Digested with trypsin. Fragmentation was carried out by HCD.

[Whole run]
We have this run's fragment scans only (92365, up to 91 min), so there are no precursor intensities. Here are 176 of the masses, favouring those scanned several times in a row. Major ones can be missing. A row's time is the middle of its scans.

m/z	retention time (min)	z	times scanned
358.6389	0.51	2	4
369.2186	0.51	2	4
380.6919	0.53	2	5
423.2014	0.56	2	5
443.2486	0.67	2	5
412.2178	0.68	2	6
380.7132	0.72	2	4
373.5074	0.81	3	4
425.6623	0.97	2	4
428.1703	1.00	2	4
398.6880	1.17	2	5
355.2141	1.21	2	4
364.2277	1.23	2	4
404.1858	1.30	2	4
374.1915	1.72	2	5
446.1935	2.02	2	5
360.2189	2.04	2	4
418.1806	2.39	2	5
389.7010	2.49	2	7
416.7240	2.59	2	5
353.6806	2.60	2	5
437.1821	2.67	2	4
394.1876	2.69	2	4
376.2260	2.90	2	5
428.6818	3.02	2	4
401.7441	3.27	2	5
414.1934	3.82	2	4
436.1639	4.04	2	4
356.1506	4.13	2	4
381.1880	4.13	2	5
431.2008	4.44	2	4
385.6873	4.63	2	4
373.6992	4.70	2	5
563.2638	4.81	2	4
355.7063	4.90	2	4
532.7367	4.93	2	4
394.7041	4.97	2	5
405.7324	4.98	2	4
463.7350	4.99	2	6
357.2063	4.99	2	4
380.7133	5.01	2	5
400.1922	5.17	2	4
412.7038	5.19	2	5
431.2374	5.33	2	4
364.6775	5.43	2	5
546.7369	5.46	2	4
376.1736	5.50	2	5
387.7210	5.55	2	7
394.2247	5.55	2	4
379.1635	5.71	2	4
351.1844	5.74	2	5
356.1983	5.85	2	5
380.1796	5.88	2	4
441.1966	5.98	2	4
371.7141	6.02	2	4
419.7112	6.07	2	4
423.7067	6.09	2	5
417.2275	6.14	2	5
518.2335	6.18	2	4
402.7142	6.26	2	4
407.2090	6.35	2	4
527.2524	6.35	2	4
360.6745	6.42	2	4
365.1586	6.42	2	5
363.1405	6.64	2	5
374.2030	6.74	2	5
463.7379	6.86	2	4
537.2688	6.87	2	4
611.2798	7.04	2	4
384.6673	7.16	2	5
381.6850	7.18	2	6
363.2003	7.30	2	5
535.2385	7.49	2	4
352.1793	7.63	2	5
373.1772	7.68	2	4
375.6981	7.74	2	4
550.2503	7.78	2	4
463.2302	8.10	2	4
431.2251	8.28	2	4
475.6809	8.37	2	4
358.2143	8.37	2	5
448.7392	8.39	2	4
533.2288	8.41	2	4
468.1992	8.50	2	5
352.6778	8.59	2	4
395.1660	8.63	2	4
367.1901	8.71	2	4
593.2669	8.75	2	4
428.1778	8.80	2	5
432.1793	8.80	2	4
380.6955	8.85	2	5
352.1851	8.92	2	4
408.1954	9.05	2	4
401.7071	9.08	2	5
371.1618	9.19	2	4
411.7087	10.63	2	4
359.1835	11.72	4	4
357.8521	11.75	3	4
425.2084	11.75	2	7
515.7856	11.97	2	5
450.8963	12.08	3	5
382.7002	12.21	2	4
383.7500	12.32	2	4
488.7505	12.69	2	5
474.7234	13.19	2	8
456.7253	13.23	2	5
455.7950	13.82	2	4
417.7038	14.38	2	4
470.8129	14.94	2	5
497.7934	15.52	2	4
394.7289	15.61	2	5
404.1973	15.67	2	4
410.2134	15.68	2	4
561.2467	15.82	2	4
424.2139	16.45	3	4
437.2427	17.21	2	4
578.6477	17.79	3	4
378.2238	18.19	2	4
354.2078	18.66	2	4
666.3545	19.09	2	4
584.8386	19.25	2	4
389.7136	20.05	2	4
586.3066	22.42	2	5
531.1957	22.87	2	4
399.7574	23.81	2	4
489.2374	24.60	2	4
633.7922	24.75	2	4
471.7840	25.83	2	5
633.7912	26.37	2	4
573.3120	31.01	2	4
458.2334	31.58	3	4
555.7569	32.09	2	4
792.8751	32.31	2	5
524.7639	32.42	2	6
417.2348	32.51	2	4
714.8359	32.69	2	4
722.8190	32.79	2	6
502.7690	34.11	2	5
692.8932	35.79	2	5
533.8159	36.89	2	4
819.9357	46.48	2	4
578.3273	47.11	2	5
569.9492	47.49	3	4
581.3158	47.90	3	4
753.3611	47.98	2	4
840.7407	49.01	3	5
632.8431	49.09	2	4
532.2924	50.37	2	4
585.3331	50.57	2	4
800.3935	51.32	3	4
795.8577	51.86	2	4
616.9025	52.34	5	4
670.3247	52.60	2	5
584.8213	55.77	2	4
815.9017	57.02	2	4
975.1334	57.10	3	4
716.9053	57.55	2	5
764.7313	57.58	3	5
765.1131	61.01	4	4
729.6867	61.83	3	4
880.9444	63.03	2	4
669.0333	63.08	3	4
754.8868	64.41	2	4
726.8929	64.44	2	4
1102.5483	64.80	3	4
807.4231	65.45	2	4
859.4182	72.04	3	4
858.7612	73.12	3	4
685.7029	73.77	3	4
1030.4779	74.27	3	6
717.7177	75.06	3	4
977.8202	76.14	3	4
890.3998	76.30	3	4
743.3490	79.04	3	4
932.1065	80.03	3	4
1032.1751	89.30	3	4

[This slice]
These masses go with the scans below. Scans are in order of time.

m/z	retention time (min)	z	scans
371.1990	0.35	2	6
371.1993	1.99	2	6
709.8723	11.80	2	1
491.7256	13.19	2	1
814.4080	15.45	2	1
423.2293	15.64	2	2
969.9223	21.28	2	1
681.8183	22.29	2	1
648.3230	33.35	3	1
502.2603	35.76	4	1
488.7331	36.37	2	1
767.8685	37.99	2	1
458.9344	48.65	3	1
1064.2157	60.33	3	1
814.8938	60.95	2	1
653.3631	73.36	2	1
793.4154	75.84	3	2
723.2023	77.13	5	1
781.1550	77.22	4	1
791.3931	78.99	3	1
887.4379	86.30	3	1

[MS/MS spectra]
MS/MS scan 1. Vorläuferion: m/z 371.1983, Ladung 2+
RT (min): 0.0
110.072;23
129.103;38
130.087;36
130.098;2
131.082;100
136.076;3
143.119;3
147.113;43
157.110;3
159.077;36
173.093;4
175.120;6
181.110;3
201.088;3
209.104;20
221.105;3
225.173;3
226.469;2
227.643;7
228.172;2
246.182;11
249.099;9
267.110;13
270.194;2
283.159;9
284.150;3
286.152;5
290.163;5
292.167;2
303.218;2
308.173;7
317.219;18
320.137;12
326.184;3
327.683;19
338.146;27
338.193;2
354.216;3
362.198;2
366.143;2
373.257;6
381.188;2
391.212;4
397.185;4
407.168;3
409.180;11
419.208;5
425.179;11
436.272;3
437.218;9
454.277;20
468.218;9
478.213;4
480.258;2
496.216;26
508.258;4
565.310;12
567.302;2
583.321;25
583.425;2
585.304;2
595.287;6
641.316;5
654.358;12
Rank 1: no confident match

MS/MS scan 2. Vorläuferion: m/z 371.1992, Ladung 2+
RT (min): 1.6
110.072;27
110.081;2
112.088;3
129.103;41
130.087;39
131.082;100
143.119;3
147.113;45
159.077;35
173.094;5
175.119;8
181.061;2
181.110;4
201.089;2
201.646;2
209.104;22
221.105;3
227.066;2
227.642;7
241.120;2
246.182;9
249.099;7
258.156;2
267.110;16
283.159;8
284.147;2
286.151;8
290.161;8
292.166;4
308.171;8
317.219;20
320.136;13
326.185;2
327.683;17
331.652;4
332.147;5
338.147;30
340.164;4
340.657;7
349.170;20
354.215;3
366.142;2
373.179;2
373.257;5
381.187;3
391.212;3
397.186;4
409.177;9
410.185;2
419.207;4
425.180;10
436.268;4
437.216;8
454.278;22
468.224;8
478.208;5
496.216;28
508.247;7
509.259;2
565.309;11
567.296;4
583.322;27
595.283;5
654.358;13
Rank 1: ASEHGIK, 0.40; SAEHGIK, 0.10
Labelled peaks under the best match:
a2: 131.082
y1: 147.113
y1-H2O: 129.103
y1-NH3: 130.087
b2: 159.077
imm. H: 110.072
y5: 583.322
y4: 454.278
y3: 317.219
int EH: 267.110
y5-H2O: 565.309
b4: 425.180
y5-H2O++: 283.159
int EHGI: 437.216
int HGI: 308.171
int EH-H2O: 249.099
y4++: 227.642
b6: 595.283
a4: 397.186
y5++: 292.166
y4-H2O: 436.268

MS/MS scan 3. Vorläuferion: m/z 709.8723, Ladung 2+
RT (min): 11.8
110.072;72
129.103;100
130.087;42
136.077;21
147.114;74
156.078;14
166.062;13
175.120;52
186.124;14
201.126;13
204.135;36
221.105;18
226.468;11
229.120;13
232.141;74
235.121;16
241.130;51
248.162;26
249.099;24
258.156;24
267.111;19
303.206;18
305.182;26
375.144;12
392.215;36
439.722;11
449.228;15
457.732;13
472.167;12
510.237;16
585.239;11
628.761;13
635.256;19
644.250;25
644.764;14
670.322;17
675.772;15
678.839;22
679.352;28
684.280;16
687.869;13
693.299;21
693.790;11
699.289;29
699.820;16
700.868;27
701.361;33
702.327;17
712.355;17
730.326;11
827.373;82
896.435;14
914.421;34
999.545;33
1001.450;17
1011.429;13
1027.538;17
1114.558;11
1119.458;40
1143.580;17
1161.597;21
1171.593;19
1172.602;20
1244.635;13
Rank 1: TRPHTFSSISGTK, 0.99
Labelled peaks:
y1-H2O: 129.103
y1: 147.114
imm. H: 110.072
b2-NH3: 241.130
y1-NH3: 130.087
y4: 392.215
p-NH3++: 701.361
a9: 999.545
p-H2O++: 700.868
y2: 248.162
y3: 305.182
b2: 258.156
y11: 1161.597
b11 13C: 1172.602
b11: 1171.593
b9: 1027.538
y11-H2O: 1143.580
b8-H2O: 896.435
b8++: 457.732
b10: 1114.558

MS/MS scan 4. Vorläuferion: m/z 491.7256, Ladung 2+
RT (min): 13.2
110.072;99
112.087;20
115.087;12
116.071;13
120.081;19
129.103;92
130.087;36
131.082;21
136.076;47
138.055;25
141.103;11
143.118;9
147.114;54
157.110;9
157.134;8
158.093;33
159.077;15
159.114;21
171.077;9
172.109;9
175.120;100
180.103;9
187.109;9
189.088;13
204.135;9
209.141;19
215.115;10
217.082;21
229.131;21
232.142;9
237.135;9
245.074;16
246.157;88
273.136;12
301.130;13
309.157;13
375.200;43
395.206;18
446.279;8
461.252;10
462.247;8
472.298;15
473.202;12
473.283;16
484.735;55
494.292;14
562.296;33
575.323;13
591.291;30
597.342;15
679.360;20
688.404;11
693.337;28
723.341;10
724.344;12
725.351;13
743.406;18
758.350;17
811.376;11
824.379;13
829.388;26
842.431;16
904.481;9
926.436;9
Rank 1: SAMMTTANR, 0.98
Labelled peaks:
y1: 175.120
y1-NH3: 158.093
y5: 562.296
y6: 693.337
a2: 131.082
imm. R-NH3: 112.087
b2: 159.077
y7: 824.379
y5-NH3++: 273.136
y4: 461.252
y1-H2O: 157.110

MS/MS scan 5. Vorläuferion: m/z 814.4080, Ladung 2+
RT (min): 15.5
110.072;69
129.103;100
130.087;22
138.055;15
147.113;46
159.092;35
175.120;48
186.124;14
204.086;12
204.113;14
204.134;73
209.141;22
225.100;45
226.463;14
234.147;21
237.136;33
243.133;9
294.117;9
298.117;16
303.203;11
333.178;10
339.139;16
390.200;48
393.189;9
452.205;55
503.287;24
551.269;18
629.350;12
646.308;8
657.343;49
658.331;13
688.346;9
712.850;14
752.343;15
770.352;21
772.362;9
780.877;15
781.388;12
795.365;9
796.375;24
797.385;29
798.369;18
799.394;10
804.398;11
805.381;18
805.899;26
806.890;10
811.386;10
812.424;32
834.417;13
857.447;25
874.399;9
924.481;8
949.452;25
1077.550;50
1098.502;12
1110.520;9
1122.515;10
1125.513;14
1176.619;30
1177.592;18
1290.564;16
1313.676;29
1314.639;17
Rank 1: WQHVKDTTEIGEGK, 0.99
Labelled peaks:
y1-H2O: 129.103
y2: 204.134
imm. H: 110.072
b3: 452.205
y10: 1077.550
y12++: 657.343
y4: 390.200
y1: 147.113
imm. W: 159.092
int HV: 237.136
y11: 1176.619
y12: 1313.676
p-NH3++: 805.899
y9: 949.452
y5: 503.287
y1-NH3: 130.087
int HV-CO: 209.141
b4: 551.269
b2-NH3: 298.117
y2-H2O: 186.124
b9: 1125.513
b12++: 712.850
y8: 834.417
y3: 333.178
int EI: 243.133

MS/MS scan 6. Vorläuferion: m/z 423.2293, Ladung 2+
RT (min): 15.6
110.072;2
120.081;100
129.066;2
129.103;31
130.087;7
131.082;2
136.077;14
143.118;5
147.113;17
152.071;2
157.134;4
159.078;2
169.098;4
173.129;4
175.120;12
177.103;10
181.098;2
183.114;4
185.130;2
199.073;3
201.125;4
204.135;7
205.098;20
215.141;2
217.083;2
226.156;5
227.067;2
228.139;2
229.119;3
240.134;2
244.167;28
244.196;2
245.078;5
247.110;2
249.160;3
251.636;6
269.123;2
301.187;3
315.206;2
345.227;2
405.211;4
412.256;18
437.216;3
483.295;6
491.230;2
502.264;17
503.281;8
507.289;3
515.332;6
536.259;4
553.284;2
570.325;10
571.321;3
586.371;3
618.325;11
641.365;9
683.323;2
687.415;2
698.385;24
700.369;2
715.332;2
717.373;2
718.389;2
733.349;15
Rank 1: FGASAPAPK, 0.99
Labelled peaks:
imm. F: 120.081
y1-H2O: 129.103
y2: 244.167
y8: 698.385
b2: 205.098
y4: 412.256
y1: 147.113
a2: 177.103
y6: 570.325
y7: 641.365
y1-NH3: 130.087
y5: 483.295
y2-H2O: 226.156
int AP: 169.098
int AS: 159.078
int APA: 240.134
int AS-CO: 131.082
y3: 315.206
int GA: 129.066

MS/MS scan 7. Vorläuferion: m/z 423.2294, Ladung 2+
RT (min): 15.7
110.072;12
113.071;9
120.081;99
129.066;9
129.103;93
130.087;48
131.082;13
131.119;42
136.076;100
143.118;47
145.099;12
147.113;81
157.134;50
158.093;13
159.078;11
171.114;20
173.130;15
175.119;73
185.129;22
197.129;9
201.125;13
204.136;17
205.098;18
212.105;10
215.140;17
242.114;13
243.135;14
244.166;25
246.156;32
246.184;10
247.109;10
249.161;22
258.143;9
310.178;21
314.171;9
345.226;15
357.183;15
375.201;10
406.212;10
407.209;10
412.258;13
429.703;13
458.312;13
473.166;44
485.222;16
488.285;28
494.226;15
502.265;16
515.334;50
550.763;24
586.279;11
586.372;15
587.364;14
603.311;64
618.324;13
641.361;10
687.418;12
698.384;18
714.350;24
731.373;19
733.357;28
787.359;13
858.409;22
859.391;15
The same precursor as scan 6 and at about the same time. Recurring here: scan 6's b2, y1, y2, y4, y7 and y8.
Rank 1: FGASAPAPK, 0.98
Labelled peaks:
imm. F: 120.081
y1-H2O: 129.103
y1: 147.113
y1-NH3: 130.087
y2: 244.166
y8: 698.384
b2: 205.098
y4: 412.258
y7: 641.361

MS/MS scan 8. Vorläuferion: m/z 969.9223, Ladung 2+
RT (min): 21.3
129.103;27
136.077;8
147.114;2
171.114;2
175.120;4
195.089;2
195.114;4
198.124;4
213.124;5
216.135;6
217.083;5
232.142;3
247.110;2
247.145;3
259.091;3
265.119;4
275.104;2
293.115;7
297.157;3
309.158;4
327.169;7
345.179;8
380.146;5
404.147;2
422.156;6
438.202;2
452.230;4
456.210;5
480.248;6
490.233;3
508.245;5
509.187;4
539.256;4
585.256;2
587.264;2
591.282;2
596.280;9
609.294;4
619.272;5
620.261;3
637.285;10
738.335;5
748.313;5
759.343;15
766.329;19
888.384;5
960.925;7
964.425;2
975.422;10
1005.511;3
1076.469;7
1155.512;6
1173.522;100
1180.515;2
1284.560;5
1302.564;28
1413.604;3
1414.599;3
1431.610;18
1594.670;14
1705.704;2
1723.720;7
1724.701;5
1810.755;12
Rank 1: KSEYEEPTSEYGSGYGR, 0.99
Labelled peaks:
y11: 1173.522
y12: 1302.564
b6: 766.329
y13: 1431.610
y7: 759.343
y14: 1594.670
y16: 1810.755
b5: 637.285
y9: 975.422
y6: 596.280
b3: 345.179
imm. Y: 136.077
int EY: 293.115
y10: 1076.469
y15: 1723.720
p-H2O++: 960.925
b3-H2O: 327.169
int EYE: 422.156
y11-H2O: 1155.512
a4: 480.248
b2: 216.135
b6-H2O: 748.313
y8: 888.384
a6: 738.335
b4: 508.245
b5-H2O: 619.272
int SE: 217.083
int SEY: 380.146
y12-H2O: 1284.560
b2-H2O: 198.124
y1: 175.120
y5: 539.256
int SEYE: 509.187
a5: 609.294
int EY-CO: 265.119
y4: 452.230
int EE: 259.091
y13-H2O 13C: 1414.599
b5-NH3: 620.261
y13-H2O: 1413.604
b4-H2O: 490.233
y2: 232.142
b10: 1180.515
b8: 964.425
int EYE-H2O: 404.147
y11++: 587.264
int EY-H2O: 275.104
y15-H2O: 1705.704

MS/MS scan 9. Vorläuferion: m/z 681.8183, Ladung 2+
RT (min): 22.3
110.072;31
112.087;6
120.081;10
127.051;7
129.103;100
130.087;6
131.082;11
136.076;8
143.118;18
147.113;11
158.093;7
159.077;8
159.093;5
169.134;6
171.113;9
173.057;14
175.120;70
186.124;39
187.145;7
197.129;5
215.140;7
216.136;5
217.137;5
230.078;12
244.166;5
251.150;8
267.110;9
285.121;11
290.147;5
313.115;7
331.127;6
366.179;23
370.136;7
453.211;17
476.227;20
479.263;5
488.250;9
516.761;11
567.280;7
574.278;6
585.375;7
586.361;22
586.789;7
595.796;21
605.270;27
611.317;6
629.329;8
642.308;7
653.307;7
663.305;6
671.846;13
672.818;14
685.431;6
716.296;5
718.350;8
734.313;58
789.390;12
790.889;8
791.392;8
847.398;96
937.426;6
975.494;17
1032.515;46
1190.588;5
Rank 1: GDGTGKLEEWDR, 0.99
Labelled peaks:
y6: 847.398
y1: 175.120
y5: 734.313
y8: 1032.515
int GK: 186.124
y4: 605.270
y10++: 595.796
y3: 476.227
y7: 975.494
p-H2O++: 672.818
b2: 173.057
b3: 230.078
int GT-CO: 131.082
y8++: 516.761
y7++: 488.250
int GT: 159.077
b7: 629.329
y9++: 567.280
y11++: 653.307
y1-NH3: 158.093
b5-H2O: 370.136
y10-H2O++: 586.789
b4-H2O: 313.115
b4: 331.127
imm. R-NH3: 112.087
b7-H2O: 611.317
y2: 290.147
imm. W: 159.093
y5-H2O: 716.296
y10: 1190.588

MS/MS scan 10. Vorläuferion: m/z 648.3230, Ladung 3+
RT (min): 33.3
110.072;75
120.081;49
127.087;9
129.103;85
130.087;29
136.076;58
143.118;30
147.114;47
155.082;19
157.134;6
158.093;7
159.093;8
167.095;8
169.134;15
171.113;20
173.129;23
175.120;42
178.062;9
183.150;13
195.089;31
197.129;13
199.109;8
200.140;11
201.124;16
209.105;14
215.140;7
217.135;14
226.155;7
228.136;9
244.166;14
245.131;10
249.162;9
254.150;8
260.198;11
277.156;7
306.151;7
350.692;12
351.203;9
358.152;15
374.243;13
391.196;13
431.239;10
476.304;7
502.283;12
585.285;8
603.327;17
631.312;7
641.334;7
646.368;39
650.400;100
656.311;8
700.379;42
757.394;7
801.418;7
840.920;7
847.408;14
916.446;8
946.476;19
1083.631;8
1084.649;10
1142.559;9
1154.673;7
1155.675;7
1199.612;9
Rank 1: FPPPTTPSTTDTPTAGAQR, 0.99
Labelled peaks:
imm. F: 120.081
y7: 700.379
y1: 175.120
y6: 603.327
a2: 217.135
y5: 502.283
y7++: 350.692
b2: 245.131
y4: 431.239
b11: 1142.559
y9: 916.446
b6: 641.334
y8: 801.418
y1-NH3: 158.093
y17-H2O++: 840.920

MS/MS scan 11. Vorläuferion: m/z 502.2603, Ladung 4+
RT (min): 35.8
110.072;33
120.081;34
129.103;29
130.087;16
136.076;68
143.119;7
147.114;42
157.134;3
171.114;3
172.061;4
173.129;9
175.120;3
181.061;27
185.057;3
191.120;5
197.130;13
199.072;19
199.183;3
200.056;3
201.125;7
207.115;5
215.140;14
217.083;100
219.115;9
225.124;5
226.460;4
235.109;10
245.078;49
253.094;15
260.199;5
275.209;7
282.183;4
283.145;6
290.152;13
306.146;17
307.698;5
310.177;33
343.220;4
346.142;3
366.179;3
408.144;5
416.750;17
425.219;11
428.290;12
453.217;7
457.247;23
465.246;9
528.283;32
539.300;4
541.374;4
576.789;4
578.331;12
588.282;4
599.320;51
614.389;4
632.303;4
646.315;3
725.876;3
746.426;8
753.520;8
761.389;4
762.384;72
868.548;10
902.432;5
Rank 1: ELELAGIQHIGGPEDGDKK, 0.90
Labelled peaks:
y1: 147.114
imm. H: 110.072
y1-H2O: 129.103
y1-NH3: 130.087
a2: 215.140
y13+++: 465.246
y2: 275.209
b2-H2O: 225.124
y9: 902.432
y11++: 576.789
y12-NH3++: 632.303
y15++: 761.389
y14++: 725.876

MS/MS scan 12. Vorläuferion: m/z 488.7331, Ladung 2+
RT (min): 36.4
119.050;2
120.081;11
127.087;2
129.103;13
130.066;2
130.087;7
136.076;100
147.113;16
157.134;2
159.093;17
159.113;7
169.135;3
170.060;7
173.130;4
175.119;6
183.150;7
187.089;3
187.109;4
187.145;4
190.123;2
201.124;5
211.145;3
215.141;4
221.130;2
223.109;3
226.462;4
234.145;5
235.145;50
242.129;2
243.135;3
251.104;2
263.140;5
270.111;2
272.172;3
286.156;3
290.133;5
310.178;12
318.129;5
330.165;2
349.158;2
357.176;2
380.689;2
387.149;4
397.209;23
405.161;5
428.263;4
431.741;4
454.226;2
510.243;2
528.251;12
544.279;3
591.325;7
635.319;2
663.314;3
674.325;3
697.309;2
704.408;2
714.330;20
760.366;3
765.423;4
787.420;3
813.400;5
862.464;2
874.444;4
Rank 1: YVWMSYK, 0.99
Labelled peaks:
imm. Y: 136.076
a2: 235.145
y3: 397.209
y5: 714.330
imm. W: 159.093
y1: 147.113
y1-H2O: 129.103
y2: 310.178
y4: 528.251
y1-NH3: 130.087
int WM: 318.129
int WM-CO: 290.133
y6: 813.400
b2: 263.140
int WMS: 405.161
int WMS-H2O: 387.149
int VW: 286.156
int SY-CO: 223.109
y5-NH3++: 349.158
y4-H2O: 510.243
y5-NH3: 697.309
int SY: 251.104

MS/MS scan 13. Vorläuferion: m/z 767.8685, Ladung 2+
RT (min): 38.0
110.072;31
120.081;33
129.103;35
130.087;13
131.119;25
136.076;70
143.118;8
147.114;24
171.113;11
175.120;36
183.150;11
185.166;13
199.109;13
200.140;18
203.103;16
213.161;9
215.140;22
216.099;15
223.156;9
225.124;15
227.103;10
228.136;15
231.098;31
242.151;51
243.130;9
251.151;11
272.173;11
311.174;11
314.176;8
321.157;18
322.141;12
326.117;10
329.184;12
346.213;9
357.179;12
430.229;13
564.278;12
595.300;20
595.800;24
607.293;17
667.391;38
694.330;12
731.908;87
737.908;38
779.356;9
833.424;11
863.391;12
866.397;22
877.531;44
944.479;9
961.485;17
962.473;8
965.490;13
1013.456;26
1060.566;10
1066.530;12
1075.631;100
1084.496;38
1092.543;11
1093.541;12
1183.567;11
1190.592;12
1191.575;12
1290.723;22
Rank 1: TEITEAAM(+15.99)ELGPEK, 0.90
Labelled peaks:
y1-H2O: 129.103
b2: 231.098
y1: 147.114
y9: 961.485
a2: 203.103
y4: 430.229
y1-NH3: 130.087
b8: 863.391
y11: 1191.575
Apparently also in the isolation window: LQSQPTPLPGQLPR (2+), giving y1 175.120, b2 242.151, y2 272.173, b3 329.184, y6 667.391, y8 877.531, y10 1075.631, y12 1290.723

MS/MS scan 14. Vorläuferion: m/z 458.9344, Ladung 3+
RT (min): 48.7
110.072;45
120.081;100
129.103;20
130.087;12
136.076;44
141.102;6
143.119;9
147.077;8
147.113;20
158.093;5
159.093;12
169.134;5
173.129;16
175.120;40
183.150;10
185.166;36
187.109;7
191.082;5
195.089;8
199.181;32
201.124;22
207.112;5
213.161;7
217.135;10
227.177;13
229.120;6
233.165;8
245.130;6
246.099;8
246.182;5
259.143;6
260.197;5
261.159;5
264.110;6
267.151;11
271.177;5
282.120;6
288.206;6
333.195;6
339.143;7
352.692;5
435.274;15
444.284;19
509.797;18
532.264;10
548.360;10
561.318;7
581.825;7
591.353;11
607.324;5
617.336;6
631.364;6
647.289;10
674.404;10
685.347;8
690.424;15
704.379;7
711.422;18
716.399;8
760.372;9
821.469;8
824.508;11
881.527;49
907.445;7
Rank 1: LVGSHGLYLFLR, 0.99
Labelled peaks:
imm. F: 120.081
y7: 881.527
imm. H: 110.072
imm. Y: 136.076
y1: 175.120
a2: 185.166
y5: 711.422
y8++: 509.797
y3: 435.274
b6-H2O++: 267.151
y6: 824.508
y4: 548.360
int HG: 195.089
int LF-CO: 233.165
int GSHG: 339.143
y10++: 581.825
b2: 213.161
int GSH: 282.120
y11++: 631.364
y2: 288.206
int GSH-H2O: 264.110
y1-NH3: 158.093
y2-NH3: 271.177
int LF: 261.159

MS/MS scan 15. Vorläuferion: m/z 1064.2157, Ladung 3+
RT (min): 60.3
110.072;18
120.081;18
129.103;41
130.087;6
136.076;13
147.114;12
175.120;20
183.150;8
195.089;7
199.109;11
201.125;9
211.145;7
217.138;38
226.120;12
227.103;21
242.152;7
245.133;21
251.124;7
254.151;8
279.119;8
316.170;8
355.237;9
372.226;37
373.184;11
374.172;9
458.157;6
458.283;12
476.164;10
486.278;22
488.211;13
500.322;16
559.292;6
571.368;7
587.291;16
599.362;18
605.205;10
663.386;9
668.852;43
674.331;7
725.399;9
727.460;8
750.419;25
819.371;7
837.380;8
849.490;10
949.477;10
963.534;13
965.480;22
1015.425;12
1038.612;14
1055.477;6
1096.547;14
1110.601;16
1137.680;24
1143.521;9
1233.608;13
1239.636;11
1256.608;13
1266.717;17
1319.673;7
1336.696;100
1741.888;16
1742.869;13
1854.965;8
Rank 1: MLAGLLKPDVVEGSDTDIPEFNVSYKPQK, 0.99
Labelled peaks:
y11: 1336.696
y11++: 668.852
y1-H2O: 129.103
a2: 217.138
y3: 372.226
y6: 750.419
b11: 1137.680
b5: 486.278
int PE: 227.103
b2: 245.133
b6: 599.362
imm. F: 120.081
b12: 1266.717
b17: 1741.888
y9: 1110.601
y4: 500.322
b10: 1038.612
y8: 963.534
imm. Y: 136.076
a5: 458.283
y1: 147.114
int PQ: 226.120
int PE-CO: 199.109
y10: 1239.636
y7: 849.490
int PEF: 374.172
y12++: 725.399
int LAGL: 355.237
y5: 663.386
int IP-CO: 183.150
b3: 316.170
b7: 727.460
b18: 1854.965
y4-NH3++: 242.152
y11-NH3: 1319.673
int IP: 211.145
a6: 571.368
y1-NH3: 130.087

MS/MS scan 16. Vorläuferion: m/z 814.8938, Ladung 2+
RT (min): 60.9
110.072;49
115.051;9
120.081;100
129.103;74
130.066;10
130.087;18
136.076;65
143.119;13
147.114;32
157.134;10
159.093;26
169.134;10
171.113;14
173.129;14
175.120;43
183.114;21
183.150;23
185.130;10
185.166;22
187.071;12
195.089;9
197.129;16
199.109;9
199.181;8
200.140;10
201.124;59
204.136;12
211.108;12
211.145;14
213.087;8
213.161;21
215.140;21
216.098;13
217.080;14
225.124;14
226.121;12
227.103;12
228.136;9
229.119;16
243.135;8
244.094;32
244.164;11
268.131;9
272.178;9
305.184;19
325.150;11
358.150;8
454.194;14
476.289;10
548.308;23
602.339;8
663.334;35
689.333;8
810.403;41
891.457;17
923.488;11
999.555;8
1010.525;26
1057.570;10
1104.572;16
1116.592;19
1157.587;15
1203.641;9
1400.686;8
Rank 1: EVGGEFSIFDGSVTGK, 0.99
Labelled peaks:
imm. F: 120.081
y1-H2O: 129.103
a2: 201.124
y8: 810.403
y7: 663.334
int GGE: 244.094
y1: 147.114
y10: 1010.525
y6: 548.308
y3: 305.184
y1-NH3: 130.087
b2: 229.119
y11: 1157.587
b5-H2O: 454.194
y2: 204.136
b2-H2O: 211.108
y9: 923.488
b4-H2O: 325.150
b3-H2O: 268.131
y14: 1400.686

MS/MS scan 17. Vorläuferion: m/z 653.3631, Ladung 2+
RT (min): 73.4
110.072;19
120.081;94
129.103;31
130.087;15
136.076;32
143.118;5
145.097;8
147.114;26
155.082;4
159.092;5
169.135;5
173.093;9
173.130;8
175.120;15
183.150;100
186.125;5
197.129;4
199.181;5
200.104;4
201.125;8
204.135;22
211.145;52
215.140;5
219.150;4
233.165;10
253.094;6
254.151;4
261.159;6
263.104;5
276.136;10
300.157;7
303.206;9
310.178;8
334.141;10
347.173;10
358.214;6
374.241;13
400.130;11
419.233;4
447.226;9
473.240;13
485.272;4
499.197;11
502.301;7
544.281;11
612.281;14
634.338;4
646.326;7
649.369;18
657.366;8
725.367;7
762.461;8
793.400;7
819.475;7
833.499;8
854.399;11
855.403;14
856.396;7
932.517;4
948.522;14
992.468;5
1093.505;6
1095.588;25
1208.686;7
Rank 1: PLFDAIFQAVGK, 0.99
Labelled peaks:
a2: 183.150
imm. F: 120.081
b2: 211.145
y1-H2O: 129.103
y1: 147.114
y10: 1095.588
y2: 204.135
y6: 649.369
y1-NH3: 130.087
y9: 948.522
y4: 374.241
b4: 473.240
b5: 544.281
int FDA: 334.141
int FQA: 347.173
int FQ: 276.136
int LF-CO: 233.165
y3: 303.206
int LFDA: 447.226
y7: 762.461
y8: 833.499
b6: 657.366
y11: 1208.686
y5: 502.301
int DAI: 300.157
b3: 358.214
int LF: 261.159
y2-H2O: 186.125
int FD: 263.104
int QA: 200.104
y5-NH3: 485.272

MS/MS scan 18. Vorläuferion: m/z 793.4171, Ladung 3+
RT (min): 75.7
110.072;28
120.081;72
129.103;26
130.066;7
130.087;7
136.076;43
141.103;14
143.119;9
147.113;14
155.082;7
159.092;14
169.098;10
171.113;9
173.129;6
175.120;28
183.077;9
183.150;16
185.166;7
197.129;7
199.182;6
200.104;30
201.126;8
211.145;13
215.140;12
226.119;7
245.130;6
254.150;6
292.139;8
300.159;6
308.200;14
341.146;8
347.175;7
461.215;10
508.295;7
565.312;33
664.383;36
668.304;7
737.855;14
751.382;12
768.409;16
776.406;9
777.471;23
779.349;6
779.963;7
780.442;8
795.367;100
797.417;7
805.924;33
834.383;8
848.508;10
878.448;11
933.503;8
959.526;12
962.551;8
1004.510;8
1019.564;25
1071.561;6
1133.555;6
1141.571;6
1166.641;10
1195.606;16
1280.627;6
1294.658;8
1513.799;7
Rank 1: AQFNPPLPPSYFGNALVGYVAR, 0.99
Labelled peaks:
imm. F: 120.081
imm. Y: 136.076
y6: 664.383
y15++: 805.924
y5: 565.312
b2: 200.104
y1: 175.120
y10: 1019.564
y7: 777.471
b7: 768.409
int PL-CO: 183.150
b11-NH3: 1195.606
int PPL: 308.200
int PL: 211.145
y18++: 959.526
b7-NH3: 751.382
b4: 461.215
y8: 848.508
y11: 1166.641
b2-NH3: 183.077
int VA-CO: 143.119
int VA: 171.113
y9: 962.551
y15-NH3++: 797.417
y14: 1513.799
b3: 347.175
y4: 508.295

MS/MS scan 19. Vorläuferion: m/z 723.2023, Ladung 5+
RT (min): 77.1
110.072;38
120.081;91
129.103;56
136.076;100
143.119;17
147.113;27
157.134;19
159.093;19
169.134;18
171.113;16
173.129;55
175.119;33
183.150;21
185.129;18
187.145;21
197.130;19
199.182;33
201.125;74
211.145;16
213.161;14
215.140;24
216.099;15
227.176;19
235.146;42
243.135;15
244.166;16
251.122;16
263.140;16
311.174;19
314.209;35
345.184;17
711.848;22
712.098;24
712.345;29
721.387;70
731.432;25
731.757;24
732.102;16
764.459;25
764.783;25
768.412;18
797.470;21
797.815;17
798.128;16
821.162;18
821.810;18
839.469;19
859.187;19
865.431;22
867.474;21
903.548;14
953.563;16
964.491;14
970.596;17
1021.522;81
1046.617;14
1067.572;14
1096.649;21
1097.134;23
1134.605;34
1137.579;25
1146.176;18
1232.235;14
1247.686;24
Rank 1: VYNTLTDTELAVVTSVVKLESQHLAQIAKGVQR as its M+1 isotope, 0.60
Labelled peaks:
imm. Y: 136.076
a2: 235.146
imm. H: 110.072
y1: 175.119
y20+++: 731.432
y21+++: 764.459
y22+++: 797.470
y20++: 1096.649
y15++: 839.469
y23+++: 821.162
y21++: 1146.176
y9: 970.596
y9-NH3: 953.563
b2: 263.140
y16++: 903.548

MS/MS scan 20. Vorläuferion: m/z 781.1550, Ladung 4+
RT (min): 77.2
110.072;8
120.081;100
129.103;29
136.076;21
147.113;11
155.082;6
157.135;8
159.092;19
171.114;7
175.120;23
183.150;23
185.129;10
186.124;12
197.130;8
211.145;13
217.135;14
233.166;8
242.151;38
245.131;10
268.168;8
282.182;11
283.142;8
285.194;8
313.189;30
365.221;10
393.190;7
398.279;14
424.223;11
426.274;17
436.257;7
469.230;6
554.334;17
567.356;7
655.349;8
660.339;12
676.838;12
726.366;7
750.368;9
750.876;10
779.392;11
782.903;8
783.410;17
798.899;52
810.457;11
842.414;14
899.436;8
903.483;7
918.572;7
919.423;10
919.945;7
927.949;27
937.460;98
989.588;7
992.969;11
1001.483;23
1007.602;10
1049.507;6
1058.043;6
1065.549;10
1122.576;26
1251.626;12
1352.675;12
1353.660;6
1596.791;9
Rank 1: AGLALQPIATALFGNSPFTEGKPNGYLSMR, 0.75
Labelled peaks:
imm. F: 120.081
y8: 937.460
y14++: 798.899
b3: 242.151
b4: 313.189
y17++: 927.949
y10: 1122.576
y18++: 1001.483
int PI-CO: 183.150
y1: 175.120
imm. Y: 136.076
b5: 426.274
b6: 554.334
a5: 398.279
y15++: 842.414
int PI: 211.145
int PFTEGK: 660.339
y12: 1352.675
int GK: 186.124
y12++: 676.838
y11: 1251.626
y18-NH3++: 992.969
int PIA: 282.182
b11: 1007.602
y4-NH3++: 245.131
y13++ 13C: 750.876
int LA: 185.129
y9: 1065.549
y14: 1596.791
y13++: 750.368
int LA-CO: 157.135
y16++: 899.436
a4: 285.194
b11-H2O: 989.588
y3: 393.190
int PIATAL: 567.356
y6: 726.366
int GL: 171.114
y8++: 469.230
y19-NH3++: 1049.507

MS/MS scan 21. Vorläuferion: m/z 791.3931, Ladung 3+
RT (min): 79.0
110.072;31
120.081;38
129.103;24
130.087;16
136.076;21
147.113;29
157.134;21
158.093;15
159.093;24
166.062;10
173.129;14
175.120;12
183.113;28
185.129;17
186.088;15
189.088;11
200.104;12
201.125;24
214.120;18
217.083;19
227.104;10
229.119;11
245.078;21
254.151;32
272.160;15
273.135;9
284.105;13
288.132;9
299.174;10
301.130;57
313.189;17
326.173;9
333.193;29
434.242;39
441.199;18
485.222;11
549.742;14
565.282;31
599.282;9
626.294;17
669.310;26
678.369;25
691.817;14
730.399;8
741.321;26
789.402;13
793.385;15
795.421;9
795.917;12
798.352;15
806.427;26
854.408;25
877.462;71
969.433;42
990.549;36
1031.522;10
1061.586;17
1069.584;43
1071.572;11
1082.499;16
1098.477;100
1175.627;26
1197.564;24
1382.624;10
Rank 1: YHPEVDLDEVNALAQLMTWK, 0.99
Labelled peaks:
b9: 1098.477
y7: 877.462
b2: 301.130
b8: 969.433
y3: 434.242
y8: 990.549
y4: 565.282
imm. H: 110.072
y2: 333.193
y1: 147.113
y10: 1175.627
int PEVDLD: 669.310
b6: 741.321
y6: 806.427
y5: 678.369
b7: 854.408
y1-H2O: 129.103
imm. W: 159.093
int EV-CO: 201.125
int AL-CO: 157.134
imm. Y: 136.076
int DE: 245.078
int DE-CO: 217.083
int PEVD: 441.199
int VN: 214.120
y9: 1061.586
int LAQ: 313.189
int AL: 185.129
b5: 626.294
y1-NH3: 130.087
int NA: 186.088
int NA-CO: 158.093
b9++: 549.742
b12++: 691.817
y6-NH3: 789.402
int AQ: 200.104
b8++: 485.222
int EV: 229.119
int PE: 227.104
b12: 1382.624
int NAL: 299.174
b10++: 599.282
int PEV: 326.173
a2: 273.135

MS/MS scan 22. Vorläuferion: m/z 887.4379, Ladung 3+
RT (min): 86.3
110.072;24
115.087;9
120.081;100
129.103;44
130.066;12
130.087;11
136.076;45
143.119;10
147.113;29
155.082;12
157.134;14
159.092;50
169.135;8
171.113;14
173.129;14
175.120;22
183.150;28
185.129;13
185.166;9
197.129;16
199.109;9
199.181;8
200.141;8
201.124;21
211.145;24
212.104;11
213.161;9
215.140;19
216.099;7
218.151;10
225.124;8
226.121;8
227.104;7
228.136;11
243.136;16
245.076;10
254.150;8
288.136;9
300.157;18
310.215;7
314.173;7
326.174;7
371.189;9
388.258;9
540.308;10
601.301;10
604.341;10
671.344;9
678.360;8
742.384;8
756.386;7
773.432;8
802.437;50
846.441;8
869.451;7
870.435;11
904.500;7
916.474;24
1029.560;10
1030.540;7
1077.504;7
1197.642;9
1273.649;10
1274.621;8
Rank 1: LADAMVTWIEAWDELNPTGEGLTK, 0.90
Labelled peaks:
imm. W: 159.092
y8: 802.437
y1-H2O: 129.103
y1: 147.113
y9: 916.474
y4-NH3++: 201.124
b3: 300.157
a2: 157.134
b2: 185.129
y1-NH3: 130.087
b8-H2O: 870.435
b6: 601.301
y10: 1029.560
y6: 604.341
y12: 1273.649
b4: 371.189
int IEA: 314.173

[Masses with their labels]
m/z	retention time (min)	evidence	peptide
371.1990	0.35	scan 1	unknown
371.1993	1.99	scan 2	ASEHGIK (only a guess)
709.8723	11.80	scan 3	TRPHTFSSISGTK
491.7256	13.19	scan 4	SAMMTTANR
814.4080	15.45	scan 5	WQHVKDTTEIGEGK
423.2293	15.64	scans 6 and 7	FGASAPAPK
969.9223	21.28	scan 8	KSEYEEPTSEYGSGYGR
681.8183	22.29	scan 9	GDGTGKLEEWDR
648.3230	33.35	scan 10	FPPPTTPSTTDTPTAGAQR
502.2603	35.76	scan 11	ELELAGIQHIGGPEDGDKK
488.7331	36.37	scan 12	YVWMSYK
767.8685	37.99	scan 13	TEITEAAM(+15.99)ELGPEK
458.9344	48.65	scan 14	LVGSHGLYLFLR
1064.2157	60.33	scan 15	MLAGLLKPDVVEGSDTDIPEFNVSYKPQK
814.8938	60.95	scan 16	EVGGEFSIFDGSVTGK
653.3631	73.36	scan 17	PLFDAIFQAVGK
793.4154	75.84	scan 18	AQFNPPLPPSYFGNALVGYVAR
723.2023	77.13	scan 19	VYNTLTDTELAVVTSVVKLESQHLAQIAKGVQR as its M+1 isotope (uncertain)
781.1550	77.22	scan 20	AGLALQPIATALFGNSPFTEGKPNGYLSMR (uncertain)
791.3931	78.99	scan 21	YHPEVDLDEVNALAQLMTWK
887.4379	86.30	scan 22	LADAMVTWIEAWDELNPTGEGLTK